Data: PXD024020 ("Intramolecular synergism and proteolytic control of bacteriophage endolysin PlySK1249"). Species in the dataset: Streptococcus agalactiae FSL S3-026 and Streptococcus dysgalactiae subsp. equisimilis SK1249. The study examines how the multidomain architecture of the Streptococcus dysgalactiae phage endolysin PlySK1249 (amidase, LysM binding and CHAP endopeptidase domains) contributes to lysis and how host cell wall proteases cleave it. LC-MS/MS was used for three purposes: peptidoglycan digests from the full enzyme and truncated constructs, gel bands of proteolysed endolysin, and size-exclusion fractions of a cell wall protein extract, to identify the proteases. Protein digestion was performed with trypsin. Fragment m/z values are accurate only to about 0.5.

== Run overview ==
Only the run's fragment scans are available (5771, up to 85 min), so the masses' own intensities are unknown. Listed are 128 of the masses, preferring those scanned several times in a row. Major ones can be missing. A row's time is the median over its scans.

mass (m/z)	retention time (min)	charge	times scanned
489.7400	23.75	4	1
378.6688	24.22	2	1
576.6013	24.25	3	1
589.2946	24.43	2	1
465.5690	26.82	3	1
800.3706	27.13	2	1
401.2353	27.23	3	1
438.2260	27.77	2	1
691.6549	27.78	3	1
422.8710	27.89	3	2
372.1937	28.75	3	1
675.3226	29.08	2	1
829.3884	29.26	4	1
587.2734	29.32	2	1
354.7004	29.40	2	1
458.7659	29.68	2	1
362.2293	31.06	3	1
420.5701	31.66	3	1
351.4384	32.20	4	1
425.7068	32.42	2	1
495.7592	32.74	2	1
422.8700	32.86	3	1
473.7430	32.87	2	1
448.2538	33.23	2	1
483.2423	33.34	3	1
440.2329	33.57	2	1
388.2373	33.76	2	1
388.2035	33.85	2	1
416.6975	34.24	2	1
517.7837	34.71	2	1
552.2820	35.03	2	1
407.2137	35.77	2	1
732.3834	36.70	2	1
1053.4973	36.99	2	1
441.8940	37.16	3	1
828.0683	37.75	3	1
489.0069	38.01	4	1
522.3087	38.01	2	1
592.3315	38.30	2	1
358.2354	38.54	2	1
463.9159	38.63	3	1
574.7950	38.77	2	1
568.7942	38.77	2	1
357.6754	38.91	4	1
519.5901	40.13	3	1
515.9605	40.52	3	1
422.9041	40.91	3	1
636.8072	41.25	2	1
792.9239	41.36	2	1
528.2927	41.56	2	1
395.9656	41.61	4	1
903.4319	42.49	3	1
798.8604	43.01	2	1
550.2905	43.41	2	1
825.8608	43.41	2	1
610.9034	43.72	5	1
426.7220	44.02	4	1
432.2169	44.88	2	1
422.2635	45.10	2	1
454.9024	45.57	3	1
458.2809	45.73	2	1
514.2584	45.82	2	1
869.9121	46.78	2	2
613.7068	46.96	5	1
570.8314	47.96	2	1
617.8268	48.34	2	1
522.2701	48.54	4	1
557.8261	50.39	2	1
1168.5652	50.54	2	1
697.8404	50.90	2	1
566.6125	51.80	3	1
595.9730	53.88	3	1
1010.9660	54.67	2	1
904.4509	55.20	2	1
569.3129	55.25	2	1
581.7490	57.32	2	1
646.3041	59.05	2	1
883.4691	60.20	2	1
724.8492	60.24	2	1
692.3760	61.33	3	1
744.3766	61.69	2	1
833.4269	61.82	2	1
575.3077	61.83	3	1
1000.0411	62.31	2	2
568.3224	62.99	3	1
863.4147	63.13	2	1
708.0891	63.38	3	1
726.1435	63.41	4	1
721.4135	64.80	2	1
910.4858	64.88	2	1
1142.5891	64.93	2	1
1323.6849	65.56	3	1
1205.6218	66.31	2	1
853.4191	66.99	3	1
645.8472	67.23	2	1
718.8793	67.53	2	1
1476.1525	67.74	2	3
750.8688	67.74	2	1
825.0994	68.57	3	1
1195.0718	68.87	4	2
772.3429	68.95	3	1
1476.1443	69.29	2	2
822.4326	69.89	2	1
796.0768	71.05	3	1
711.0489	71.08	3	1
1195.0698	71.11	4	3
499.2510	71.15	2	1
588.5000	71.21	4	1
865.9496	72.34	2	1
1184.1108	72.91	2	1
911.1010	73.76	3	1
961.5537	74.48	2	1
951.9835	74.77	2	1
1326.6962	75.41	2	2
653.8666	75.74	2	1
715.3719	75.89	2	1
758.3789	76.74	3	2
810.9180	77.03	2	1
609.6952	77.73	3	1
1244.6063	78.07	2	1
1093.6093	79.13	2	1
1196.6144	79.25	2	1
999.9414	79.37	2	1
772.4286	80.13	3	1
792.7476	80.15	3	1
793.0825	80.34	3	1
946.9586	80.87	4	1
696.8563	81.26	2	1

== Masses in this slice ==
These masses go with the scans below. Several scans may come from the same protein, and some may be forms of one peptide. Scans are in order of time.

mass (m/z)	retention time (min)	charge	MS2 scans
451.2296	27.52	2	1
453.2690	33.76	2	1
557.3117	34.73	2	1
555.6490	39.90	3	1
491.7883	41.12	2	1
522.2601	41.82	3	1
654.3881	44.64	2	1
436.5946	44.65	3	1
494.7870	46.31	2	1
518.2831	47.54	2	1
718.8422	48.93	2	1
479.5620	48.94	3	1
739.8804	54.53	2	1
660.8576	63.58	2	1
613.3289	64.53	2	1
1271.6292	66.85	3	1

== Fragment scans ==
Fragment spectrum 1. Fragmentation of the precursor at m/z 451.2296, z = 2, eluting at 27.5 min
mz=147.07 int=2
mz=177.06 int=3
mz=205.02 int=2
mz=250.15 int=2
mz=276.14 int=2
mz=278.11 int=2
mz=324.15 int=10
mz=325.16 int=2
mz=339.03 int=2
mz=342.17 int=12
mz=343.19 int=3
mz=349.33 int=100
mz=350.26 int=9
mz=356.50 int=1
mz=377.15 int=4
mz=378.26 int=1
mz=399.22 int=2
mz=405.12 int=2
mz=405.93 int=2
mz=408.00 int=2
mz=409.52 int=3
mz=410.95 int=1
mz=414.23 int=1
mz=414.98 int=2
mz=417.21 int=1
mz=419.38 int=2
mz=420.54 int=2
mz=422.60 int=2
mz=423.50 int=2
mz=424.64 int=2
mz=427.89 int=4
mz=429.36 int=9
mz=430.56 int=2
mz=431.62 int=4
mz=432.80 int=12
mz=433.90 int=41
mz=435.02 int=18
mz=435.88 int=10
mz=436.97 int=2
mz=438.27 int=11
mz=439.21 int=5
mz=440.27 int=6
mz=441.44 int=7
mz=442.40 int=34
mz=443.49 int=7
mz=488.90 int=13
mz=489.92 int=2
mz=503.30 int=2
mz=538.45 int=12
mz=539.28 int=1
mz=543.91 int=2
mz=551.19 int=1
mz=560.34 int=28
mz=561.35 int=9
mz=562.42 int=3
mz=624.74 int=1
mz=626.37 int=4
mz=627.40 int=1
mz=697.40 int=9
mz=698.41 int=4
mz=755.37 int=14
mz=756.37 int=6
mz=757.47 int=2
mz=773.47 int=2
Ranking:
1. GFHGNIEK - fairly high, 90%
Source protein: Cupin domain-containing protein (QP229_03835, A0AAW6XNL7)
Fragment matches:
mz=147.07 int=2 <y1>
mz=177.06 int=3 <a2>
mz=205.02 int=2 <?>
mz=250.15 int=2 <?>
mz=276.14 int=2 <?>
mz=278.11 int=2 <?>
mz=324.15 int=10 <b3-H2O>
mz=325.16 int=2 <?>
mz=339.03 int=2 <?>
mz=342.17 int=12 <b3>
mz=343.19 int=3 <?>
mz=349.33 int=100 <y6++>
mz=350.26 int=9 <?>
mz=356.50 int=1 <?>
mz=377.15 int=4 <?>
mz=378.26 int=1 <?>
mz=399.22 int=2 <?>
mz=405.12 int=2 <?>
mz=405.93 int=2 <?>
mz=408.00 int=2 <?>
mz=409.52 int=3 <?>
mz=410.95 int=1 <?>
mz=414.23 int=1 <?>
mz=414.98 int=2 <?>
mz=417.21 int=1 <?>
mz=419.38 int=2 <?>
mz=420.54 int=2 <?>
mz=422.60 int=2 <?>
mz=423.50 int=2 <?>
mz=424.64 int=2 <?>
mz=427.89 int=4 <?>
mz=429.36 int=9 <?>
mz=430.56 int=2 <?>
mz=431.62 int=4 <?>
mz=432.80 int=12 <?>
mz=433.90 int=41 <?>
mz=435.02 int=18 <?>
mz=435.88 int=10 <?>
mz=436.97 int=2 <?>
mz=438.27 int=11 <?>
mz=439.21 int=5 <?>
mz=440.27 int=6 <?>
mz=441.44 int=7 <?>
mz=442.40 int=34 <prec-H2O++>
mz=443.49 int=7 <?>
mz=488.90 int=13 <?>
mz=489.92 int=2 <?>
mz=503.30 int=2 <?>
mz=538.45 int=12 <?>
mz=539.28 int=1 <?>
mz=543.91 int=2 <?>
mz=551.19 int=1 <?>
mz=560.34 int=28 <y5>
mz=561.35 int=9 <y5 isotope>
mz=562.42 int=3 <?>
mz=624.74 int=1 <?>
mz=626.37 int=4 <b6>
mz=627.40 int=1 <b6 isotope>
mz=697.40 int=9 <y6>
mz=698.41 int=4 <y6 isotope>
mz=755.37 int=14 <b7>
mz=756.37 int=6 <b7 isotope>
mz=757.47 int=2 <?>
mz=773.47 int=2 <?>

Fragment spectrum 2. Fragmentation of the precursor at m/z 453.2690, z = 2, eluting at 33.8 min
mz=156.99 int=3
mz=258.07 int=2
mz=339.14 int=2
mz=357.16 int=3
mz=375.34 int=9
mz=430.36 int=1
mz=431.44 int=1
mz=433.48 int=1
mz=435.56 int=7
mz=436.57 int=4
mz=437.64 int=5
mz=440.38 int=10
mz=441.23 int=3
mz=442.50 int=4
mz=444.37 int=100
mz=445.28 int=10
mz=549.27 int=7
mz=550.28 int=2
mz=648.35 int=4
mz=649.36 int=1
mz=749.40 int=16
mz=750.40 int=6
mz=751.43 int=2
Ranking: not identified

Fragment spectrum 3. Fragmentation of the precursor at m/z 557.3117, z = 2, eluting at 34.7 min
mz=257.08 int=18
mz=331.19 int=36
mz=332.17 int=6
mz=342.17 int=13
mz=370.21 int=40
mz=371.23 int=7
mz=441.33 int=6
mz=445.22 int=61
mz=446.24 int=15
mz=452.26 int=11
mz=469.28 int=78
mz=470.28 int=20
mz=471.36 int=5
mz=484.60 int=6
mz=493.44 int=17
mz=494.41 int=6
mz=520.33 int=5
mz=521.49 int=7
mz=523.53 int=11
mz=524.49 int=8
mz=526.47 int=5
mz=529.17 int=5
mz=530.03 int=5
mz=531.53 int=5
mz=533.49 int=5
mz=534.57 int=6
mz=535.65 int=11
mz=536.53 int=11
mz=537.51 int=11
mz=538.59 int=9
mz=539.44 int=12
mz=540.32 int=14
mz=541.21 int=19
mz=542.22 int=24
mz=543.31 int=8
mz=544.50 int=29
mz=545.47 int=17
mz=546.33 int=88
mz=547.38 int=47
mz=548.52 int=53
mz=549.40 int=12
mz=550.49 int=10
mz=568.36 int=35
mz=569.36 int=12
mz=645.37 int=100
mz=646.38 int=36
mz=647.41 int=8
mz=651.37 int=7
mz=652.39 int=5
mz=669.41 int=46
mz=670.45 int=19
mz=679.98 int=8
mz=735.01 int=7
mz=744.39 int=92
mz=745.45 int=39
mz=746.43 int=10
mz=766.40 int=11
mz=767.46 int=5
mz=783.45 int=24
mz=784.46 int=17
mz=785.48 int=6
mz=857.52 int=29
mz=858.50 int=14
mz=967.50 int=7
Ranking:
1. AGQIVVTNPSK - fairly high, 90%
Source protein: ABC transporter substrate-binding protein (QP229_06640, A0AAW3HSD2)
Fragment matches:
mz=257.08 int=18 <b3>
mz=331.19 int=36 <y3>
mz=332.17 int=6 <?>
mz=342.17 int=13 <a4>
mz=370.21 int=40 <b4>
mz=371.23 int=7 <b4 isotope>
mz=441.33 int=6 <a5>
mz=445.22 int=61 <y4>
mz=446.24 int=15 <y4 isotope>
mz=452.26 int=11 <b5-NH3>
mz=469.28 int=78 <b5>
mz=470.28 int=20 <b5 isotope>
mz=471.36 int=5 <?>
mz=484.60 int=6 <?>
mz=493.44 int=17 <y9++>
mz=494.41 int=6 <?>
mz=520.33 int=5 <?>
mz=521.49 int=7 <?>
mz=523.53 int=11 <?>
mz=524.49 int=8 <?>
mz=526.47 int=5 <?>
mz=529.17 int=5 <y5-NH3>
mz=530.03 int=5 <?>
mz=531.53 int=5 <?>
mz=533.49 int=5 <?>
mz=534.57 int=6 <?>
mz=535.65 int=11 <?>
mz=536.53 int=11 <?>
mz=537.51 int=11 <?>
mz=538.59 int=9 <?>
mz=539.44 int=12 <?>
mz=540.32 int=14 <a6>
mz=541.21 int=19 <?>
mz=542.22 int=24 <?>
mz=543.31 int=8 <?>
mz=544.50 int=29 <?>
mz=545.47 int=17 <?>
mz=546.33 int=88 <y5>
mz=547.38 int=47 <?>
mz=548.52 int=53 <prec-H2O++>
mz=549.40 int=12 <?>
mz=550.49 int=10 <?>
mz=568.36 int=35 <b6>
mz=569.36 int=12 <b6 isotope>
mz=645.37 int=100 <y6>
mz=646.38 int=36 <y6 isotope>
mz=647.41 int=8 <?>
mz=651.37 int=7 <b7-H2O>
mz=652.39 int=5 <?>
mz=669.41 int=46 <b7>
mz=670.45 int=19 <b7 isotope>
mz=679.98 int=8 <?>
mz=735.01 int=7 <?>
mz=744.39 int=92 <y7>
mz=745.45 int=39 <y7 isotope>
mz=746.43 int=10 <?>
mz=766.40 int=11 <b8-NH3>
mz=767.46 int=5 <b8-NH3 isotope>
mz=783.45 int=24 <b8>
mz=784.46 int=17 <?>
mz=785.48 int=6 <?>
mz=857.52 int=29 <y8>
mz=858.50 int=14 <y8 isotope>
mz=967.50 int=7 <b10>

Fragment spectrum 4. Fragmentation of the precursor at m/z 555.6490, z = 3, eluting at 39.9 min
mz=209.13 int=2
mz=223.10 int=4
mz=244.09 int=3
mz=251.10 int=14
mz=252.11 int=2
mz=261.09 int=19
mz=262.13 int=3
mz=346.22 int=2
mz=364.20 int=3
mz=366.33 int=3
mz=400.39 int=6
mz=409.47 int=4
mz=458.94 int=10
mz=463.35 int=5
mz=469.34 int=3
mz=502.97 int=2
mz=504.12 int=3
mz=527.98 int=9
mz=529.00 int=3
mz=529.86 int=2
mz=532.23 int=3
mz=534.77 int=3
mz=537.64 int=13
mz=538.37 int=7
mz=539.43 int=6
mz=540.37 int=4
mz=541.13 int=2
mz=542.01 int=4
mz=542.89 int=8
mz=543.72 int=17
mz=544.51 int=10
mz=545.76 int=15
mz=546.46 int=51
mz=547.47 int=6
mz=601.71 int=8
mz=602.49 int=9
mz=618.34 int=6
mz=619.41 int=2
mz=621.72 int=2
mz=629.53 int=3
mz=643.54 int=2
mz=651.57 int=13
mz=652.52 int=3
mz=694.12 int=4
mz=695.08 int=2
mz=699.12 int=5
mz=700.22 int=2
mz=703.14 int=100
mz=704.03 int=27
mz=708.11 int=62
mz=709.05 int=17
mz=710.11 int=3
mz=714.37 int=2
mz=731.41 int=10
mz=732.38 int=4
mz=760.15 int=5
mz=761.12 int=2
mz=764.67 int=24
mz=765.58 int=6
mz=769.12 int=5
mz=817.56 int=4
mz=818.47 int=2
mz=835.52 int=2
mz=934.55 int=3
Ranking:
1. HLIVPTSSVINKDNK - high, 99%
Source protein: ABC transporter substrate-binding protein (QP229_06640, A0AAW3HSD2)
Fragment matches:
mz=209.13 int=2 <?>
mz=223.10 int=4 <?>
mz=244.09 int=3 <?>
mz=251.10 int=14 <b2>
mz=252.11 int=2 <?>
mz=261.09 int=19 <y2>
mz=262.13 int=3 <?>
mz=346.22 int=2 <b3-H2O>
mz=364.20 int=3 <b3>
mz=366.33 int=3 <?>
mz=400.39 int=6 <?>
mz=409.47 int=4 <?>
mz=458.94 int=10 <b9-H2O++ or y8++>
mz=463.35 int=5 <b4>
mz=469.34 int=3 <?>
mz=502.97 int=2 <y9++>
mz=504.12 int=3 <?>
mz=527.98 int=9 <?>
mz=529.00 int=3 <?>
mz=529.86 int=2 <?>
mz=532.23 int=3 <?>
mz=534.77 int=3 <?>
mz=537.64 int=13 <?>
mz=538.37 int=7 <?>
mz=539.43 int=6 <?>
mz=540.37 int=4 <?>
mz=541.13 int=2 <?>
mz=542.01 int=4 <?>
mz=542.89 int=8 <?>
mz=543.72 int=17 <?>
mz=544.51 int=10 <?>
mz=545.76 int=15 <?>
mz=546.46 int=51 <?>
mz=547.47 int=6 <?>
mz=601.71 int=8 <y11++>
mz=602.49 int=9 <?>
mz=618.34 int=6 <y5>
mz=619.41 int=2 <y5 isotope>
mz=621.72 int=2 <?>
mz=629.53 int=3 <?>
mz=643.54 int=2 <?>
mz=651.57 int=13 <y12++>
mz=652.52 int=3 <?>
mz=694.12 int=4 <?>
mz=695.08 int=2 <?>
mz=699.12 int=5 <?>
mz=700.22 int=2 <?>
mz=703.14 int=100 <b13++>
mz=704.03 int=27 <?>
mz=708.11 int=62 <y13++>
mz=709.05 int=17 <?>
mz=710.11 int=3 <?>
mz=714.37 int=2 <?>
mz=731.41 int=10 <y6>
mz=732.38 int=4 <y6 isotope>
mz=760.15 int=5 <?>
mz=761.12 int=2 <?>
mz=764.67 int=24 <y14++>
mz=765.58 int=6 <?>
mz=769.12 int=5 <?>
mz=817.56 int=4 <?>
mz=818.47 int=2 <?>
mz=835.52 int=2 <b8>
mz=934.55 int=3 <b9>

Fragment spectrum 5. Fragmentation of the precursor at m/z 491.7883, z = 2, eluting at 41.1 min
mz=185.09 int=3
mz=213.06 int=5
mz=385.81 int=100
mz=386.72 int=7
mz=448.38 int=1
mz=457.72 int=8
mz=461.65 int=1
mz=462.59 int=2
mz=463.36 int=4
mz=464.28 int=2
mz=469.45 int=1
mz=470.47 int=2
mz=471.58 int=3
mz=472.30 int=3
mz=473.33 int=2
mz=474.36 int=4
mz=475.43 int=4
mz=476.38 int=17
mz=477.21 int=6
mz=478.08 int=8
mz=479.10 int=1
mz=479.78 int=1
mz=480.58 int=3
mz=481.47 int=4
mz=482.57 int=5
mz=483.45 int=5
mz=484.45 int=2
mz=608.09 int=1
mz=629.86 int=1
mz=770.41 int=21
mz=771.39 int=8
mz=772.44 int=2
Ranking: unassigned

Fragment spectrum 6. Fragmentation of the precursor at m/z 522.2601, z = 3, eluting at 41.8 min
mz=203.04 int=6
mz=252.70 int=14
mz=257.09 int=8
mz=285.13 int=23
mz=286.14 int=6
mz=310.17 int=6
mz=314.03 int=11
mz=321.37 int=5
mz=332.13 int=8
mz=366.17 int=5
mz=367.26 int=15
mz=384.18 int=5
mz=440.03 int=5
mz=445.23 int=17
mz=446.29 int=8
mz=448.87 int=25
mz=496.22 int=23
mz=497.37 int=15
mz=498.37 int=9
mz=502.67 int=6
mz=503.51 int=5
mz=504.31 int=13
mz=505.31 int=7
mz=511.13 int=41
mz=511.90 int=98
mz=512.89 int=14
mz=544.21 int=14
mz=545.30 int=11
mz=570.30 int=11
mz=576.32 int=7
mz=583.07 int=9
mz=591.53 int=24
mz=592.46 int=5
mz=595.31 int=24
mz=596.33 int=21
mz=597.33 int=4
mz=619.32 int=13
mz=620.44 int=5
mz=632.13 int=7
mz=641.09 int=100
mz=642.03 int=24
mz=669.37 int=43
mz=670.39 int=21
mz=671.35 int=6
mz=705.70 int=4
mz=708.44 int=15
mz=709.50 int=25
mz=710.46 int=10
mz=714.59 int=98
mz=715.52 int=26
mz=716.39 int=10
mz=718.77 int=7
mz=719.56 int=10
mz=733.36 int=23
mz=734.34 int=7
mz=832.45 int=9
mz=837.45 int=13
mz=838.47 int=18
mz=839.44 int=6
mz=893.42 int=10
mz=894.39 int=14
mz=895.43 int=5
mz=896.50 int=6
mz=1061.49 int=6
Ranking:
1. HFVWVYNDSNRK - high, 99%
Source protein: ABC transporter substrate-binding protein (QP229_06640, A0AAW3HSD2)
Fragment matches:
mz=203.04 int=6 <?>
mz=252.70 int=14 <y4++>
mz=257.09 int=8 <a2>
mz=285.13 int=23 <b2>
mz=286.14 int=6 <?>
mz=310.17 int=6 <y5++>
mz=314.03 int=11 <?>
mz=321.37 int=5 <?>
mz=332.13 int=8 <?>
mz=366.17 int=5 <b3-H2O>
mz=367.26 int=15 <y6++>
mz=384.18 int=5 <b3>
mz=440.03 int=5 <?>
mz=445.23 int=17 <?>
mz=446.29 int=8 <?>
mz=448.87 int=25 <y7++>
mz=496.22 int=23 <?>
mz=497.37 int=15 <?>
mz=498.37 int=9 <?>
mz=502.67 int=6 <?>
mz=503.51 int=5 <?>
mz=504.31 int=13 <y4>
mz=505.31 int=7 <?>
mz=511.13 int=41 <?>
mz=511.90 int=98 <?>
mz=512.89 int=14 <?>
mz=544.21 int=14 <?>
mz=545.30 int=11 <?>
mz=570.30 int=11 <b4>
mz=576.32 int=7 <?>
mz=583.07 int=9 <?>
mz=591.53 int=24 <y9++>
mz=592.46 int=5 <?>
mz=595.31 int=24 <?>
mz=596.33 int=21 <?>
mz=597.33 int=4 <?>
mz=619.32 int=13 <y5>
mz=620.44 int=5 <y5 isotope>
mz=632.13 int=7 <?>
mz=641.09 int=100 <y10++>
mz=642.03 int=24 <?>
mz=669.37 int=43 <b5>
mz=670.39 int=21 <b5 isotope>
mz=671.35 int=6 <?>
mz=705.70 int=4 <?>
mz=708.44 int=15 <?>
mz=709.50 int=25 <?>
mz=710.46 int=10 <?>
mz=714.59 int=98 <y11++>
mz=715.52 int=26 <?>
mz=716.39 int=10 <?>
mz=718.77 int=7 <?>
mz=719.56 int=10 <?>
mz=733.36 int=23 <y6>
mz=734.34 int=7 <y6 isotope>
mz=832.45 int=9 <b6>
mz=837.45 int=13 <?>
mz=838.47 int=18 <?>
mz=839.44 int=6 <?>
mz=893.42 int=10 <?>
mz=894.39 int=14 <?>
mz=895.43 int=5 <?>
mz=896.50 int=6 <y7>
mz=1061.49 int=6 <b8>

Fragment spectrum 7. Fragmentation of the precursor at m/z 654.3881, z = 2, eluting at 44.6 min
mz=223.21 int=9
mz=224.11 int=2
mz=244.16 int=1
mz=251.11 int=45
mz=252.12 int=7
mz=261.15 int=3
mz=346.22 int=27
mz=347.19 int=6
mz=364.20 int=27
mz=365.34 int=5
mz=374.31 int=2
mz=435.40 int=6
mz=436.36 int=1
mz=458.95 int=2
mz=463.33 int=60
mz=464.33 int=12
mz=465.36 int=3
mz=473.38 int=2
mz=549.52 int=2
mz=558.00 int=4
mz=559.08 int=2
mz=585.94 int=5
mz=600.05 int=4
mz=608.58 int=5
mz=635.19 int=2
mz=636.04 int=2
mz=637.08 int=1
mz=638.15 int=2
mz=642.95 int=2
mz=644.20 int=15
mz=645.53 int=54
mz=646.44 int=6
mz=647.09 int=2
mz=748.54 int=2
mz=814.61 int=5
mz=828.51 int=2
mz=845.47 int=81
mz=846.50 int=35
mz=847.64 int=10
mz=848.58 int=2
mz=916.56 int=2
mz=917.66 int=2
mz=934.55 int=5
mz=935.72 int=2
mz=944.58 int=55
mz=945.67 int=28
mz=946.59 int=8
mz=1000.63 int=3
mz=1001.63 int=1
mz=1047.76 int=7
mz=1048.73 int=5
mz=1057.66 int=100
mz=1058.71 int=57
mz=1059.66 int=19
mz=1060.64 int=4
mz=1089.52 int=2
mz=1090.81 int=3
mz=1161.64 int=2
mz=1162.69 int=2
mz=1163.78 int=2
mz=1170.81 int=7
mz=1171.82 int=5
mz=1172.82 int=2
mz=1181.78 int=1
Relative to scan 4, the neutral mass is about 357.16 Da lighter. Recurring here: that scan's b2, b3, b4, b9 and y2. Moved by the same mass, divided by the ion's charge: that scan's y6 to 374.31 (y3 here), y14++ to 585.94 (y11++ here).
Ranking:
1. HLIVPTSSVINK - high, 99%
Source protein: ABC transporter substrate-binding protein (QP229_06640, A0AAW3HSD2)
Fragment matches:
mz=223.21 int=9 <a2>
mz=224.11 int=2 <?>
mz=244.16 int=1 <?>
mz=251.11 int=45 <b2>
mz=252.12 int=7 <?>
mz=261.15 int=3 <y2>
mz=346.22 int=27 <b3-H2O>
mz=347.19 int=6 <?>
mz=364.20 int=27 <b3>
mz=365.34 int=5 <b3 isotope>
mz=374.31 int=2 <y3>
mz=435.40 int=6 <a4>
mz=436.36 int=1 <?>
mz=458.95 int=2 <?>
mz=463.33 int=60 <b4>
mz=464.33 int=12 <b4 isotope>
mz=465.36 int=3 <?>
mz=473.38 int=2 <y4>
mz=549.52 int=2 <?>
mz=558.00 int=4 <?>
mz=559.08 int=2 <?>
mz=585.94 int=5 <y11++>
mz=600.05 int=4 <?>
mz=608.58 int=5 <?>
mz=635.19 int=2 <?>
mz=636.04 int=2 <?>
mz=637.08 int=1 <?>
mz=638.15 int=2 <?>
mz=642.95 int=2 <?>
mz=644.20 int=15 <?>
mz=645.53 int=54 <prec-H2O++>
mz=646.44 int=6 <?>
mz=647.09 int=2 <?>
mz=748.54 int=2 <?>
mz=814.61 int=5 <?>
mz=828.51 int=2 <?>
mz=845.47 int=81 <y8>
mz=846.50 int=35 <y8 isotope>
mz=847.64 int=10 <?>
mz=848.58 int=2 <?>
mz=916.56 int=2 <b9-H2O>
mz=917.66 int=2 <?>
mz=934.55 int=5 <b9>
mz=935.72 int=2 <b9 isotope>
mz=944.58 int=55 <y9>
mz=945.67 int=28 <y9 isotope>
mz=946.59 int=8 <?>
mz=1000.63 int=3 <?>
mz=1001.63 int=1 <?>
mz=1047.76 int=7 <b10>
mz=1048.73 int=5 <b10 isotope>
mz=1057.66 int=100 <y10>
mz=1058.71 int=57 <y10 isotope>
mz=1059.66 int=19 <?>
mz=1060.64 int=4 <?>
mz=1089.52 int=2 <?>
mz=1090.81 int=3 <?>
mz=1161.64 int=2 <b11>
mz=1162.69 int=2 <?>
mz=1163.78 int=2 <?>
mz=1170.81 int=7 <y11>
mz=1171.82 int=5 <y11 isotope>
mz=1172.82 int=2 <?>
mz=1181.78 int=1 <?>

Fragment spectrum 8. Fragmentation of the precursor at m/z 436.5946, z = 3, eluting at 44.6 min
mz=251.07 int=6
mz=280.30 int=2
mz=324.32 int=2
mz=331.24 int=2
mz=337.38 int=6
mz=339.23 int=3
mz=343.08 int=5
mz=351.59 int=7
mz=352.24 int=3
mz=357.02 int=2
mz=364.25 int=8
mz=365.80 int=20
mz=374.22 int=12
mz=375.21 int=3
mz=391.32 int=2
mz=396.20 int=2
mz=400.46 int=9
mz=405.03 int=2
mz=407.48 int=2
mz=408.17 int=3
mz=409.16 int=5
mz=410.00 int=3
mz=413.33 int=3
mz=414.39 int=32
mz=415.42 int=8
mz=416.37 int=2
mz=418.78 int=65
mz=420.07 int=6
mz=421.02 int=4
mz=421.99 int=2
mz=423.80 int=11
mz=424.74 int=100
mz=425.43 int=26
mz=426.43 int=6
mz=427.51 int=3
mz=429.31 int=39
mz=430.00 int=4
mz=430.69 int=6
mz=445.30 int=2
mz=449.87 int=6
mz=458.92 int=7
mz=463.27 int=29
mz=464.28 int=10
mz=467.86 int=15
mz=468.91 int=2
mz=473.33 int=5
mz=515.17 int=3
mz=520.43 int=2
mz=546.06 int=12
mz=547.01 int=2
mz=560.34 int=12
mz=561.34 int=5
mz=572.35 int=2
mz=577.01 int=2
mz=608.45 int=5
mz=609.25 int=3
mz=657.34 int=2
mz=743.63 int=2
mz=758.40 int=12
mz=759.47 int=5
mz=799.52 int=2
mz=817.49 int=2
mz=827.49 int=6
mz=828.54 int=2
Same neutral mass as scan 7, in a different charge state and at about the same time. The peaks in common include scan 7's b2, b3, b4, y3 and y4.
Ranking:
1. HLIVPTSSVINK - high, 99%
Source protein: ABC transporter substrate-binding protein (QP229_06640, A0AAW3HSD2)
Fragment matches:
mz=251.07 int=6 <b2>
mz=280.30 int=2 <?>
mz=324.32 int=2 <y6++>
mz=331.24 int=2 <b6++>
mz=337.38 int=6 <?>
mz=339.23 int=3 <?>
mz=343.08 int=5 <?>
mz=351.59 int=7 <?>
mz=352.24 int=3 <?>
mz=357.02 int=2 <?>
mz=364.25 int=8 <b3>
mz=365.80 int=20 <b7-H2O++ or y7-H2O++>
mz=374.22 int=12 <y3>
mz=375.21 int=3 <y3 isotope>
mz=391.32 int=2 <?>
mz=396.20 int=2 <?>
mz=400.46 int=9 <?>
mz=405.03 int=2 <?>
mz=407.48 int=2 <?>
mz=408.17 int=3 <?>
mz=409.16 int=5 <?>
mz=410.00 int=3 <?>
mz=413.33 int=3 <?>
mz=414.39 int=32 <y8-H2O++>
mz=415.42 int=8 <?>
mz=416.37 int=2 <?>
mz=418.78 int=65 <?>
mz=420.07 int=6 <?>
mz=421.02 int=4 <?>
mz=421.99 int=2 <?>
mz=423.80 int=11 <?>
mz=424.74 int=100 <?>
mz=425.43 int=26 <?>
mz=426.43 int=6 <?>
mz=427.51 int=3 <?>
mz=429.31 int=39 <?>
mz=430.00 int=4 <?>
mz=430.69 int=6 <?>
mz=445.30 int=2 <?>
mz=449.87 int=6 <?>
mz=458.92 int=7 <?>
mz=463.27 int=29 <b4>
mz=464.28 int=10 <b4 isotope>
mz=467.86 int=15 <b9++>
mz=468.91 int=2 <?>
mz=473.33 int=5 <y4>
mz=515.17 int=3 <?>
mz=520.43 int=2 <?>
mz=546.06 int=12 <?>
mz=547.01 int=2 <?>
mz=560.34 int=12 <y5 or b5>
mz=561.34 int=5 <?>
mz=572.35 int=2 <?>
mz=577.01 int=2 <?>
mz=608.45 int=5 <?>
mz=609.25 int=3 <?>
mz=657.34 int=2 <?>
mz=743.63 int=2 <?>
mz=758.40 int=12 <?>
mz=759.47 int=5 <?>
mz=799.52 int=2 <?>
mz=817.49 int=2 <?>
mz=827.49 int=6 <?>
mz=828.54 int=2 <?>

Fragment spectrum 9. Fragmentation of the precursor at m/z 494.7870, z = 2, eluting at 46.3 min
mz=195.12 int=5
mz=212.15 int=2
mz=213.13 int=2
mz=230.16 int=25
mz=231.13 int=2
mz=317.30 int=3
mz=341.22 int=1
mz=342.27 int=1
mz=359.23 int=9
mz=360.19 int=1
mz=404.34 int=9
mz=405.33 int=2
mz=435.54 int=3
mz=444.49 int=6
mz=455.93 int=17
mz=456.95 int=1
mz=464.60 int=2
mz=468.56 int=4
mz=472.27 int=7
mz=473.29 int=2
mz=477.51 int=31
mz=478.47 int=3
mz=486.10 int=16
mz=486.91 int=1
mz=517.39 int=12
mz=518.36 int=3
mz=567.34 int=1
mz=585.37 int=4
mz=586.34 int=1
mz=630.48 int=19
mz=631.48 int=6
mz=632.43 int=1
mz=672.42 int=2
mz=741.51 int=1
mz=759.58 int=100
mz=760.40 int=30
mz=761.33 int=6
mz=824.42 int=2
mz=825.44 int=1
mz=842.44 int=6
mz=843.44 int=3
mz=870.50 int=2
Ranking:
1. TQEILSGLK - high, 99%
Source protein: ABC transporter substrate-binding protein (QP229_06640, A0AAW3HSD2)
Fragment matches:
mz=195.12 int=5 <?>
mz=212.15 int=2 <b2-H2O>
mz=213.13 int=2 <?>
mz=230.16 int=25 <b2>
mz=231.13 int=2 <?>
mz=317.30 int=3 <y3>
mz=341.22 int=1 <b3-H2O>
mz=342.27 int=1 <?>
mz=359.23 int=9 <b3>
mz=360.19 int=1 <b3 isotope>
mz=404.34 int=9 <y4>
mz=405.33 int=2 <y4 isotope>
mz=435.54 int=3 <?>
mz=444.49 int=6 <?>
mz=455.93 int=17 <?>
mz=456.95 int=1 <?>
mz=464.60 int=2 <?>
mz=468.56 int=4 <?>
mz=472.27 int=7 <b4>
mz=473.29 int=2 <b4 isotope>
mz=477.51 int=31 <?>
mz=478.47 int=3 <?>
mz=486.10 int=16 <prec-H2O++>
mz=486.91 int=1 <?>
mz=517.39 int=12 <y5>
mz=518.36 int=3 <y5 isotope>
mz=567.34 int=1 <b5-H2O>
mz=585.37 int=4 <b5>
mz=586.34 int=1 <b5 isotope>
mz=630.48 int=19 <y6>
mz=631.48 int=6 <y6 isotope>
mz=632.43 int=1 <?>
mz=672.42 int=2 <b6>
mz=741.51 int=1 <?>
mz=759.58 int=100 <y7>
mz=760.40 int=30 <y7 isotope>
mz=761.33 int=6 <?>
mz=824.42 int=2 <?>
mz=825.44 int=1 <?>
mz=842.44 int=6 <b8>
mz=843.44 int=3 <b8 isotope>
mz=870.50 int=2 <?>

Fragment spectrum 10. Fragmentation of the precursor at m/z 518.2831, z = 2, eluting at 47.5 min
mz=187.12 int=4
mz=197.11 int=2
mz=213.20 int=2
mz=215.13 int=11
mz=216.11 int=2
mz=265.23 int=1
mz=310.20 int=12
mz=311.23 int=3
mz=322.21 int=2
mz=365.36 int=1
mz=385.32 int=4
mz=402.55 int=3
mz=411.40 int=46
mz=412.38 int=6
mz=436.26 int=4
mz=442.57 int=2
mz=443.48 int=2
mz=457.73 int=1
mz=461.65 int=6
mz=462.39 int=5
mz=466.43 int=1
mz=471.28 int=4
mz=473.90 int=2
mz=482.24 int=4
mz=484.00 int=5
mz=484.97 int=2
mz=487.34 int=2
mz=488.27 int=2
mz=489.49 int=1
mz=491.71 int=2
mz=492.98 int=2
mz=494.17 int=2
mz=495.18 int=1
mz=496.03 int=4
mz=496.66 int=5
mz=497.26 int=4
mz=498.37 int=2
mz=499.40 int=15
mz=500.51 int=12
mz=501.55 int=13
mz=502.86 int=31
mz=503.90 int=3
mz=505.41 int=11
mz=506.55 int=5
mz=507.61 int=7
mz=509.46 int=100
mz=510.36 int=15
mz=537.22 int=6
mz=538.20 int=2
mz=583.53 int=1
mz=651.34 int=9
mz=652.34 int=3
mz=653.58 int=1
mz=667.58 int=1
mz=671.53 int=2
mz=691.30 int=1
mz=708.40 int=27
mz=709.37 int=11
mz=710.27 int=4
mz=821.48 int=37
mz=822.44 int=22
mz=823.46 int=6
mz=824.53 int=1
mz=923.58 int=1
Ranking:
1. LTLGNTNFR - high, 99%
Source protein: Cupin domain-containing protein (QP229_03835, A0AAW6XNL7)
Fragment matches:
mz=187.12 int=4 <a2>
mz=197.11 int=2 <?>
mz=213.20 int=2 <?>
mz=215.13 int=11 <b2>
mz=216.11 int=2 <?>
mz=265.23 int=1 <?>
mz=310.20 int=12 <b3-H2O>
mz=311.23 int=3 <?>
mz=322.21 int=2 <y2>
mz=365.36 int=1 <?>
mz=385.32 int=4 <b4>
mz=402.55 int=3 <?>
mz=411.40 int=46 <y7++>
mz=412.38 int=6 <?>
mz=436.26 int=4 <y3>
mz=442.57 int=2 <?>
mz=443.48 int=2 <?>
mz=457.73 int=1 <?>
mz=461.65 int=6 <?>
mz=462.39 int=5 <?>
mz=466.43 int=1 <?>
mz=471.28 int=4 <a5>
mz=473.90 int=2 <?>
mz=482.24 int=4 <b5-NH3>
mz=484.00 int=5 <?>
mz=484.97 int=2 <?>
mz=487.34 int=2 <?>
mz=488.27 int=2 <?>
mz=489.49 int=1 <?>
mz=491.71 int=2 <?>
mz=492.98 int=2 <?>
mz=494.17 int=2 <?>
mz=495.18 int=1 <?>
mz=496.03 int=4 <?>
mz=496.66 int=5 <?>
mz=497.26 int=4 <?>
mz=498.37 int=2 <?>
mz=499.40 int=15 <b5>
mz=500.51 int=12 <?>
mz=501.55 int=13 <?>
mz=502.86 int=31 <?>
mz=503.90 int=3 <?>
mz=505.41 int=11 <?>
mz=506.55 int=5 <?>
mz=507.61 int=7 <?>
mz=509.46 int=100 <prec-H2O++>
mz=510.36 int=15 <?>
mz=537.22 int=6 <y4>
mz=538.20 int=2 <y4 isotope>
mz=583.53 int=1 <?>
mz=651.34 int=9 <y5>
mz=652.34 int=3 <y5 isotope>
mz=653.58 int=1 <?>
mz=667.58 int=1 <?>
mz=671.53 int=2 <?>
mz=691.30 int=1 <?>
mz=708.40 int=27 <y6>
mz=709.37 int=11 <y6 isotope>
mz=710.27 int=4 <?>
mz=821.48 int=37 <y7>
mz=822.44 int=22 <y7 isotope>
mz=823.46 int=6 <?>
mz=824.53 int=1 <?>
mz=923.58 int=1 <?>

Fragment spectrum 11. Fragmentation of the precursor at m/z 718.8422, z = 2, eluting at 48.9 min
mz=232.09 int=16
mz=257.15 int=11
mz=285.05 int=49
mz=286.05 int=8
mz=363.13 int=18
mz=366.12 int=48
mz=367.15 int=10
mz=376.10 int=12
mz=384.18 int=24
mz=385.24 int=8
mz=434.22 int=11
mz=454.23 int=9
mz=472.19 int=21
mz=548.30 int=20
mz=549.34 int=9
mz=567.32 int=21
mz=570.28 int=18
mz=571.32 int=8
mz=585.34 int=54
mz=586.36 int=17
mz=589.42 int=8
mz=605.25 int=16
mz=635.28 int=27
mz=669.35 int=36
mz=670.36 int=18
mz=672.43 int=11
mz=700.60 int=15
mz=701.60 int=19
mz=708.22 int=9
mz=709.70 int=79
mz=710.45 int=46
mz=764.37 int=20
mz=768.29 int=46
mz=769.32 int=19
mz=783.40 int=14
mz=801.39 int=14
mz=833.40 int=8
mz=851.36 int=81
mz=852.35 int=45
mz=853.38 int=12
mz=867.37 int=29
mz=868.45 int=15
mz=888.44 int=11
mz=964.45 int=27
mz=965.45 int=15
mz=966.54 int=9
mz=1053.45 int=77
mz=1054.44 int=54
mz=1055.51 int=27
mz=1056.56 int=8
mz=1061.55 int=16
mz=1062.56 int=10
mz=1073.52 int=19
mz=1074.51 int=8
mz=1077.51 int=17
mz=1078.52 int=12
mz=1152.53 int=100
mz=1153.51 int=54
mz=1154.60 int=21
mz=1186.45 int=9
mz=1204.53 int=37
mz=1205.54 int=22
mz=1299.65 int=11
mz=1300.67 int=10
Compared with scan 6, this peptide measures about 128.09 Da lighter. The peaks in common include that scan's b2, b3, b4, b5 and b8. Shifted by that mass: that scan's y4 to 376.10 (y3 here), y6 to 605.25 (y5 here), y7 to 768.29 (y6 here).
Ranking:
1. HFVWVYNDSNR - high, 98%
Source protein: ABC transporter substrate-binding protein (QP229_06640, A0AAW3HSD2)
Fragment matches:
mz=232.09 int=16 <?>
mz=257.15 int=11 <a2>
mz=285.05 int=49 <b2>
mz=286.05 int=8 <?>
mz=363.13 int=18 <?>
mz=366.12 int=48 <b3-H2O>
mz=367.15 int=10 <b3-H2O isotope>
mz=376.10 int=12 <y3>
mz=384.18 int=24 <b3>
mz=385.24 int=8 <b3 isotope>
mz=434.22 int=11 <y7++>
mz=454.23 int=9 <?>
mz=472.19 int=21 <?>
mz=548.30 int=20 <?>
mz=549.34 int=9 <?>
mz=567.32 int=21 <?>
mz=570.28 int=18 <b4>
mz=571.32 int=8 <b4 isotope>
mz=585.34 int=54 <?>
mz=586.36 int=17 <?>
mz=589.42 int=8 <?>
mz=605.25 int=16 <y5>
mz=635.28 int=27 <?>
mz=669.35 int=36 <b5>
mz=670.36 int=18 <b5 isotope>
mz=672.43 int=11 <?>
mz=700.60 int=15 <?>
mz=701.60 int=19 <?>
mz=708.22 int=9 <?>
mz=709.70 int=79 <prec-H2O++>
mz=710.45 int=46 <?>
mz=764.37 int=20 <?>
mz=768.29 int=46 <y6>
mz=769.32 int=19 <y6 isotope>
mz=783.40 int=14 <?>
mz=801.39 int=14 <?>
mz=833.40 int=8 <?>
mz=851.36 int=81 <?>
mz=852.35 int=45 <?>
mz=853.38 int=12 <?>
mz=867.37 int=29 <y7>
mz=868.45 int=15 <y7 isotope>
mz=888.44 int=11 <?>
mz=964.45 int=27 <?>
mz=965.45 int=15 <?>
mz=966.54 int=9 <?>
mz=1053.45 int=77 <y8>
mz=1054.44 int=54 <y8 isotope>
mz=1055.51 int=27 <?>
mz=1056.56 int=8 <?>
mz=1061.55 int=16 <b8>
mz=1062.56 int=10 <b8 isotope>
mz=1073.52 int=19 <?>
mz=1074.51 int=8 <?>
mz=1077.51 int=17 <?>
mz=1078.52 int=12 <?>
mz=1152.53 int=100 <y9>
mz=1153.51 int=54 <y9 isotope>
mz=1154.60 int=21 <?>
mz=1186.45 int=9 <?>
mz=1204.53 int=37 <?>
mz=1205.54 int=22 <?>
mz=1299.65 int=11 <y10>
mz=1300.67 int=10 <y10 isotope>

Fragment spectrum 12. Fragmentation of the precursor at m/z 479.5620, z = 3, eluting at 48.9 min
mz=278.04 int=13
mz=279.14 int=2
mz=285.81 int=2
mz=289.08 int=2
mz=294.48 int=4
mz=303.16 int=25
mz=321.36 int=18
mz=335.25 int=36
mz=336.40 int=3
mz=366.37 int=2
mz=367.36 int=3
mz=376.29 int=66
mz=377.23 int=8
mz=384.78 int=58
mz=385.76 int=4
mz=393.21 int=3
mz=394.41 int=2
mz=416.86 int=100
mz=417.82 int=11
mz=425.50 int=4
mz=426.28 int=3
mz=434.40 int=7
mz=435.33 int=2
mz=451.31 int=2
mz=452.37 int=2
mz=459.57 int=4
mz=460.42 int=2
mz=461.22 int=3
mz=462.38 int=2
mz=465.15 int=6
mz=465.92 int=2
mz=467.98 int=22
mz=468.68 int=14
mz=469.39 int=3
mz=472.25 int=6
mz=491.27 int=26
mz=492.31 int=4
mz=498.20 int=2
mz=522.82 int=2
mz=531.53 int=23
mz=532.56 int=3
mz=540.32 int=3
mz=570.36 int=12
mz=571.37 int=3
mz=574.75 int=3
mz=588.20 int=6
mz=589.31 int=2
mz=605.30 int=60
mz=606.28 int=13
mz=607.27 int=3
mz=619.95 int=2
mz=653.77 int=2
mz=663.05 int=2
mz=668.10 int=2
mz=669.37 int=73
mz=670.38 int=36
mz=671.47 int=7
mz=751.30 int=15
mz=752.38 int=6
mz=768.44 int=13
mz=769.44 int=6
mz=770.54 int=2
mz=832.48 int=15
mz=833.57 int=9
The same neutral mass as scan 11, in a different charge state and at about the same time. The peaks in common include scan 11's b4, b5, y3, y5, y6 and y7++.
Ranking:
1. HFVWVYNDSNR - high, 99%
Source protein: ABC transporter substrate-binding protein (QP229_06640, A0AAW3HSD2)
Fragment matches:
mz=278.04 int=13 <?>
mz=279.14 int=2 <?>
mz=285.81 int=2 <?>
mz=289.08 int=2 <?>
mz=294.48 int=4 <?>
mz=303.16 int=25 <y5++>
mz=321.36 int=18 <?>
mz=335.25 int=36 <b5++>
mz=336.40 int=3 <?>
mz=366.37 int=2 <?>
mz=367.36 int=3 <?>
mz=376.29 int=66 <y3>
mz=377.23 int=8 <y3 isotope>
mz=384.78 int=58 <y6++>
mz=385.76 int=4 <?>
mz=393.21 int=3 <?>
mz=394.41 int=2 <?>
mz=416.86 int=100 <b6++>
mz=417.82 int=11 <?>
mz=425.50 int=4 <?>
mz=426.28 int=3 <?>
mz=434.40 int=7 <y7++>
mz=435.33 int=2 <?>
mz=451.31 int=2 <?>
mz=452.37 int=2 <?>
mz=459.57 int=4 <?>
mz=460.42 int=2 <?>
mz=461.22 int=3 <?>
mz=462.38 int=2 <?>
mz=465.15 int=6 <?>
mz=465.92 int=2 <?>
mz=467.98 int=22 <?>
mz=468.68 int=14 <?>
mz=469.39 int=3 <?>
mz=472.25 int=6 <?>
mz=491.27 int=26 <y4>
mz=492.31 int=4 <y4 isotope>
mz=498.20 int=2 <?>
mz=522.82 int=2 <?>
mz=531.53 int=23 <b8++>
mz=532.56 int=3 <?>
mz=540.32 int=3 <?>
mz=570.36 int=12 <b4>
mz=571.37 int=3 <b4 isotope>
mz=574.75 int=3 <?>
mz=588.20 int=6 <?>
mz=589.31 int=2 <?>
mz=605.30 int=60 <y5>
mz=606.28 int=13 <y5 isotope>
mz=607.27 int=3 <?>
mz=619.95 int=2 <?>
mz=653.77 int=2 <?>
mz=663.05 int=2 <?>
mz=668.10 int=2 <?>
mz=669.37 int=73 <b5>
mz=670.38 int=36 <b5 isotope>
mz=671.47 int=7 <?>
mz=751.30 int=15 <?>
mz=752.38 int=6 <?>
mz=768.44 int=13 <y6>
mz=769.44 int=6 <y6 isotope>
mz=770.54 int=2 <?>
mz=832.48 int=15 <b6>
mz=833.57 int=9 <b6 isotope>

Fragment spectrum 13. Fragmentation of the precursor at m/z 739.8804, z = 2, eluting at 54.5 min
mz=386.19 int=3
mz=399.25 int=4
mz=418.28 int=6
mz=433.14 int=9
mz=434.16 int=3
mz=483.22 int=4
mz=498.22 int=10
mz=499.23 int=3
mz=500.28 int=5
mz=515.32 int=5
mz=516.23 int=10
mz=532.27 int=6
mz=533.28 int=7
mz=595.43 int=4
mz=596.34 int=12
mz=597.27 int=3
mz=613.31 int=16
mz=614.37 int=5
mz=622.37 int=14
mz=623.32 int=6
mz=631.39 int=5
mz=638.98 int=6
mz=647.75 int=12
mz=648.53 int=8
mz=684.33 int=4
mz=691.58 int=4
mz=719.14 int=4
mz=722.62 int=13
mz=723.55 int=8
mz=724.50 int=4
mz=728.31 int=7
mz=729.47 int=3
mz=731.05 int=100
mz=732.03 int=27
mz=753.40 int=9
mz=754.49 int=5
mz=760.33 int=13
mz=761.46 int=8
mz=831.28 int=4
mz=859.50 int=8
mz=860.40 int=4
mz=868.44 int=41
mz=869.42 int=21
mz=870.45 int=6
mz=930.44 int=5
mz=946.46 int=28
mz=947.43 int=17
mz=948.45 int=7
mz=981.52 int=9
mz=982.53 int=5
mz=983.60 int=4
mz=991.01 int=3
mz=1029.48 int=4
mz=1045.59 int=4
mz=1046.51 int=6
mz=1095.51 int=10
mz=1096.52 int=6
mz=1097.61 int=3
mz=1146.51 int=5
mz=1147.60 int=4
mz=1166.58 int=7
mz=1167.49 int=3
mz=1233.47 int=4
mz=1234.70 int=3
Ranking:
1. QGFTVSVEVVNGDK - high, 99%
Source protein: ABC transporter substrate-binding protein (QP229_06640, A0AAW3HSD2)
Fragment matches:
mz=386.19 int=3 <?>
mz=399.25 int=4 <?>
mz=418.28 int=6 <?>
mz=433.14 int=9 <y4>
mz=434.16 int=3 <b4>
mz=483.22 int=4 <?>
mz=498.22 int=10 <?>
mz=499.23 int=3 <?>
mz=500.28 int=5 <?>
mz=515.32 int=5 <?>
mz=516.23 int=10 <b5-NH3>
mz=532.27 int=6 <y5>
mz=533.28 int=7 <b5>
mz=595.43 int=4 <?>
mz=596.34 int=12 <?>
mz=597.27 int=3 <?>
mz=613.31 int=16 <y6-H2O>
mz=614.37 int=5 <?>
mz=622.37 int=14 <?>
mz=623.32 int=6 <?>
mz=631.39 int=5 <y6>
mz=638.98 int=6 <?>
mz=647.75 int=12 <?>
mz=648.53 int=8 <?>
mz=684.33 int=4 <?>
mz=691.58 int=4 <?>
mz=719.14 int=4 <?>
mz=722.62 int=13 <?>
mz=723.55 int=8 <?>
mz=724.50 int=4 <?>
mz=728.31 int=7 <?>
mz=729.47 int=3 <?>
mz=731.05 int=100 <prec-H2O++>
mz=732.03 int=27 <?>
mz=753.40 int=9 <?>
mz=754.49 int=5 <?>
mz=760.33 int=13 <y7>
mz=761.46 int=8 <y7 isotope>
mz=831.28 int=4 <b8-NH3>
mz=859.50 int=8 <y8>
mz=860.40 int=4 <y8 isotope>
mz=868.44 int=41 <?>
mz=869.42 int=21 <?>
mz=870.45 int=6 <?>
mz=930.44 int=5 <b9-NH3>
mz=946.46 int=28 <y9>
mz=947.43 int=17 <?>
mz=948.45 int=7 <?>
mz=981.52 int=9 <?>
mz=982.53 int=5 <?>
mz=983.60 int=4 <?>
mz=991.01 int=3 <?>
mz=1029.48 int=4 <b10-NH3>
mz=1045.59 int=4 <y10>
mz=1046.51 int=6 <b10>
mz=1095.51 int=10 <?>
mz=1096.52 int=6 <?>
mz=1097.61 int=3 <?>
mz=1146.51 int=5 <y11>
mz=1147.60 int=4 <y11 isotope>
mz=1166.58 int=7 <?>
mz=1167.49 int=3 <?>
mz=1233.47 int=4 <?>
mz=1234.70 int=3 <?>

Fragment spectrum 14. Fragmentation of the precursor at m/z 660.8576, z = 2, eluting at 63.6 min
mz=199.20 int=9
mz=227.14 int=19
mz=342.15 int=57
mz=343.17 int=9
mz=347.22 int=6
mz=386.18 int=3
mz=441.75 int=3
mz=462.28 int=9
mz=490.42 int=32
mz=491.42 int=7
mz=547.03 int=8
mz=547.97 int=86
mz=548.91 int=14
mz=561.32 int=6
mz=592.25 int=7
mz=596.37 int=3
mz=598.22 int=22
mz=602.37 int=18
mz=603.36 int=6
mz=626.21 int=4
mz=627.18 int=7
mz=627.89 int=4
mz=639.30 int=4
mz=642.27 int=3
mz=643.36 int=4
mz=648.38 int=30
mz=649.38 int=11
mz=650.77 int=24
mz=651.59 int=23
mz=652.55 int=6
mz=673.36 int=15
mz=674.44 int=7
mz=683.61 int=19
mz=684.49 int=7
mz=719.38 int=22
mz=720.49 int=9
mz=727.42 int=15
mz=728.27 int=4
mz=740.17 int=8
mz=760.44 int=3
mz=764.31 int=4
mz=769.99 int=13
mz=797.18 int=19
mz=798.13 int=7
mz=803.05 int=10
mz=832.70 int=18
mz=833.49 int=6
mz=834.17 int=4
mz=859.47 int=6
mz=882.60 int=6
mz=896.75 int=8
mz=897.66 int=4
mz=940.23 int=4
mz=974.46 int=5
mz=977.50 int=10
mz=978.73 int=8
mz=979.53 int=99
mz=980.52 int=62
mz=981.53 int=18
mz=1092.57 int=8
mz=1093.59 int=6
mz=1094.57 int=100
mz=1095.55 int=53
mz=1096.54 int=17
Ranking: unknown

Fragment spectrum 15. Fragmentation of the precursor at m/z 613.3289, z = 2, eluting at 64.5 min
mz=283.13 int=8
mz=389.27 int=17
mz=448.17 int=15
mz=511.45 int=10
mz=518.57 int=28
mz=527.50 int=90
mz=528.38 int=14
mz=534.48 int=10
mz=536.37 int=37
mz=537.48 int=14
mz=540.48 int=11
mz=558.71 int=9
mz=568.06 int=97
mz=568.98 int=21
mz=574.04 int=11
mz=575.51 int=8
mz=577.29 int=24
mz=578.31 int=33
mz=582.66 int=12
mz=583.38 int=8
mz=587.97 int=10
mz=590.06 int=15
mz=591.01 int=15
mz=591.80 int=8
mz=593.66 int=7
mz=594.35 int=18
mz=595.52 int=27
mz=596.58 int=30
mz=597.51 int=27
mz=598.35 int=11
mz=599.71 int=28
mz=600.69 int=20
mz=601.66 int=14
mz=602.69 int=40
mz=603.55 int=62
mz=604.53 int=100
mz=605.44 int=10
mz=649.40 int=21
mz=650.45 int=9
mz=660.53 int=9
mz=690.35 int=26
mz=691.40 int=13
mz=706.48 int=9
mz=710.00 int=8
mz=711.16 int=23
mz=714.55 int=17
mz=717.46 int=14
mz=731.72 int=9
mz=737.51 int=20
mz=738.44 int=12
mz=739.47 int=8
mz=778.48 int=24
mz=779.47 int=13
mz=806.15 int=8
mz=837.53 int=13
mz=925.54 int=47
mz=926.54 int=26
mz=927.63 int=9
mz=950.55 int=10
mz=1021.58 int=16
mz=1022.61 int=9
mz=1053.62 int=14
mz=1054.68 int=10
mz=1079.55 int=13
Ranking:
1. ATQFEIFLEK - high, 99%
Source protein: MarR family transcriptional regulator (NCTC8181_02010, A0A0H1UWL8)
Fragment matches:
mz=283.13 int=8 <b3-H2O>
mz=389.27 int=17 <y3>
mz=448.17 int=15 <b4>
mz=511.45 int=10 <?>
mz=518.57 int=28 <?>
mz=527.50 int=90 <y8++>
mz=528.38 int=14 <?>
mz=534.48 int=10 <?>
mz=536.37 int=37 <y4>
mz=537.48 int=14 <y4 isotope>
mz=540.48 int=11 <?>
mz=558.71 int=9 <?>
mz=568.06 int=97 <?>
mz=568.98 int=21 <?>
mz=574.04 int=11 <?>
mz=575.51 int=8 <?>
mz=577.29 int=24 <b5>
mz=578.31 int=33 <?>
mz=582.66 int=12 <?>
mz=583.38 int=8 <?>
mz=587.97 int=10 <?>
mz=590.06 int=15 <?>
mz=591.01 int=15 <?>
mz=591.80 int=8 <?>
mz=593.66 int=7 <?>
mz=594.35 int=18 <?>
mz=595.52 int=27 <?>
mz=596.58 int=30 <?>
mz=597.51 int=27 <?>
mz=598.35 int=11 <?>
mz=599.71 int=28 <?>
mz=600.69 int=20 <?>
mz=601.66 int=14 <?>
mz=602.69 int=40 <?>
mz=603.55 int=62 <?>
mz=604.53 int=100 <prec-H2O++>
mz=605.44 int=10 <?>
mz=649.40 int=21 <y5>
mz=650.45 int=9 <y5 isotope>
mz=660.53 int=9 <?>
mz=690.35 int=26 <b6>
mz=691.40 int=13 <b6 isotope>
mz=706.48 int=9 <?>
mz=710.00 int=8 <?>
mz=711.16 int=23 <?>
mz=714.55 int=17 <?>
mz=717.46 int=14 <?>
mz=731.72 int=9 <?>
mz=737.51 int=20 <?>
mz=738.44 int=12 <?>
mz=739.47 int=8 <?>
mz=778.48 int=24 <y6>
mz=779.47 int=13 <y6 isotope>
mz=806.15 int=8 <?>
mz=837.53 int=13 <b7>
mz=925.54 int=47 <y7>
mz=926.54 int=26 <y7 isotope>
mz=927.63 int=9 <?>
mz=950.55 int=10 <b8>
mz=1021.58 int=16 <?>
mz=1022.61 int=9 <?>
mz=1053.62 int=14 <y8>
mz=1054.68 int=10 <y8 isotope>
mz=1079.55 int=13 <b9>

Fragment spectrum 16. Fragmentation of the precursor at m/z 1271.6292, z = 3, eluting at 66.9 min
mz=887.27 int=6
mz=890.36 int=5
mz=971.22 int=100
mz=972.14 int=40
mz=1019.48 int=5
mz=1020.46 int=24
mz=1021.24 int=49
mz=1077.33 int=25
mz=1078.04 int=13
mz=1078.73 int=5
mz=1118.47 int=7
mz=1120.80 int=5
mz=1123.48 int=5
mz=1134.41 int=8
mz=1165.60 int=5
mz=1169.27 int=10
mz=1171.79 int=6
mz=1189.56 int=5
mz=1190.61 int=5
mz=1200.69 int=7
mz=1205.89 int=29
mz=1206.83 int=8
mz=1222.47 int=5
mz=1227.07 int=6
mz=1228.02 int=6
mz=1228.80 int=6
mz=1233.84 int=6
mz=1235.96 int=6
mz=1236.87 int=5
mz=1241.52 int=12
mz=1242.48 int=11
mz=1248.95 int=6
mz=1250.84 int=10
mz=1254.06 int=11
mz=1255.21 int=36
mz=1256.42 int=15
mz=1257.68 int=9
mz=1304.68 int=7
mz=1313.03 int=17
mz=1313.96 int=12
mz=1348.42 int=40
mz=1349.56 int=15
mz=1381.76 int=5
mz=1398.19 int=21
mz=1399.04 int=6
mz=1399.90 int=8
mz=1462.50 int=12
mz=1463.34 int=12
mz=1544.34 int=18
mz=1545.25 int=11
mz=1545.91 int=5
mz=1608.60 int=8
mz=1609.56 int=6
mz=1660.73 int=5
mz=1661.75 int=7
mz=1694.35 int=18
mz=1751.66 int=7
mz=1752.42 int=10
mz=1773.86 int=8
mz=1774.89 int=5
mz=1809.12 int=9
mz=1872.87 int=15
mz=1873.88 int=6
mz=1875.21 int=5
Ranking:
1. VVIDGNEYEVADGDAIIVPAGAEHNVINTSETEMLK - fairly high, 90%
Source protein: Cupin domain-containing protein (QP229_03835, A0AAW6XNL7)
Fragment matches:
mz=887.27 int=6 <?>
mz=890.36 int=5 <b8>
mz=971.22 int=100 <y18++>
mz=972.14 int=40 <?>
mz=1019.48 int=5 <b9>
mz=1020.46 int=24 <y19++>
mz=1021.24 int=49 <b20++>
mz=1077.33 int=25 <y20++>
mz=1078.04 int=13 <?>
mz=1078.73 int=5 <?>
mz=1118.47 int=7 <b10>
mz=1120.80 int=5 <?>
mz=1123.48 int=5 <?>
mz=1134.41 int=8 <?>
mz=1165.60 int=5 <y10>
mz=1169.27 int=10 <y22++>
mz=1171.79 int=6 <?>
mz=1189.56 int=5 <b11>
mz=1190.61 int=5 <?>
mz=1200.69 int=7 <?>
mz=1205.89 int=29 <y34+++>
mz=1206.83 int=8 <?>
mz=1222.47 int=5 <?>
mz=1227.07 int=6 <?>
mz=1228.02 int=6 <?>
mz=1228.80 int=6 <?>
mz=1233.84 int=6 <?>
mz=1235.96 int=6 <?>
mz=1236.87 int=5 <?>
mz=1241.52 int=12 <?>
mz=1242.48 int=11 <?>
mz=1248.95 int=6 <?>
mz=1250.84 int=10 <?>
mz=1254.06 int=11 <?>
mz=1255.21 int=36 <y24++>
mz=1256.42 int=15 <?>
mz=1257.68 int=9 <?>
mz=1304.68 int=7 <b12>
mz=1313.03 int=17 <y25++>
mz=1313.96 int=12 <?>
mz=1348.42 int=40 <y26++>
mz=1349.56 int=15 <?>
mz=1381.76 int=5 <?>
mz=1398.19 int=21 <y27++>
mz=1399.04 int=6 <?>
mz=1399.90 int=8 <?>
mz=1462.50 int=12 <y28++>
mz=1463.34 int=12 <?>
mz=1544.34 int=18 <?>
mz=1545.25 int=11 <?>
mz=1545.91 int=5 <?>
mz=1608.60 int=8 <y30++>
mz=1609.56 int=6 <?>
mz=1660.73 int=5 <b16>
mz=1661.75 int=7 <?>
mz=1694.35 int=18 <?>
mz=1751.66 int=7 <y33++>
mz=1752.42 int=10 <?>
mz=1773.86 int=8 <b17>
mz=1774.89 int=5 <b17 isotope>
mz=1809.12 int=9 <?>
mz=1872.87 int=15 <b18>
mz=1873.88 int=6 <b18 isotope>
mz=1875.21 int=5 <?>

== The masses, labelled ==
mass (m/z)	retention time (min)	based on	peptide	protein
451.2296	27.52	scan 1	GFHGNIEK	Cupin domain-containing protein (A0AAW6XNL7)
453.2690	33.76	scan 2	unknown	-
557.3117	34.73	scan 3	AGQIVVTNPSK	ABC transporter substrate-binding protein (A0AAW3HSD2)
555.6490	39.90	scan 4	HLIVPTSSVINKDNK	ABC transporter substrate-binding protein (A0AAW3HSD2)
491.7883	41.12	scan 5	unknown	-
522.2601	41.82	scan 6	HFVWVYNDSNRK	ABC transporter substrate-binding protein (A0AAW3HSD2)
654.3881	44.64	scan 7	HLIVPTSSVINK	ABC transporter substrate-binding protein (A0AAW3HSD2)
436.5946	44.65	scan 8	HLIVPTSSVINK	ABC transporter substrate-binding protein (A0AAW3HSD2)
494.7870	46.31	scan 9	TQEILSGLK	ABC transporter substrate-binding protein (A0AAW3HSD2)
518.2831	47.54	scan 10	LTLGNTNFR	Cupin domain-containing protein (A0AAW6XNL7)
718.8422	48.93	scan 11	HFVWVYNDSNR	ABC transporter substrate-binding protein (A0AAW3HSD2)
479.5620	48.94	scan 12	HFVWVYNDSNR	ABC transporter substrate-binding protein (A0AAW3HSD2)
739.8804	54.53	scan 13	QGFTVSVEVVNGDK	ABC transporter substrate-binding protein (A0AAW3HSD2)
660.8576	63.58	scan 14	unknown	-
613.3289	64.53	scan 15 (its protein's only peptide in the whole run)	ATQFEIFLEK	MarR family transcriptional regulator (A0A0H1UWL8) (rests on one peptide)
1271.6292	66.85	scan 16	VVIDGNEYEVADGDAIIVPAGAEHNVINTSETEMLK	Cupin domain-containing protein (A0AAW6XNL7)

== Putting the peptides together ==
- Scans 1, 10 and 16: 3 peptides of Cupin domain-containing protein (QP229_03835, A0AAW6XNL7). These scans cover residues 3-19 and 62-97 of its 134 residues.
- Scans 3, 4, 6, 7, 8, 9, 11, 12 and 13: 7 peptides of ABC transporter substrate-binding protein (QP229_06640, A0AAW3HSD2). These scans cover residues 315-355 and 370-389 of its 414 residues.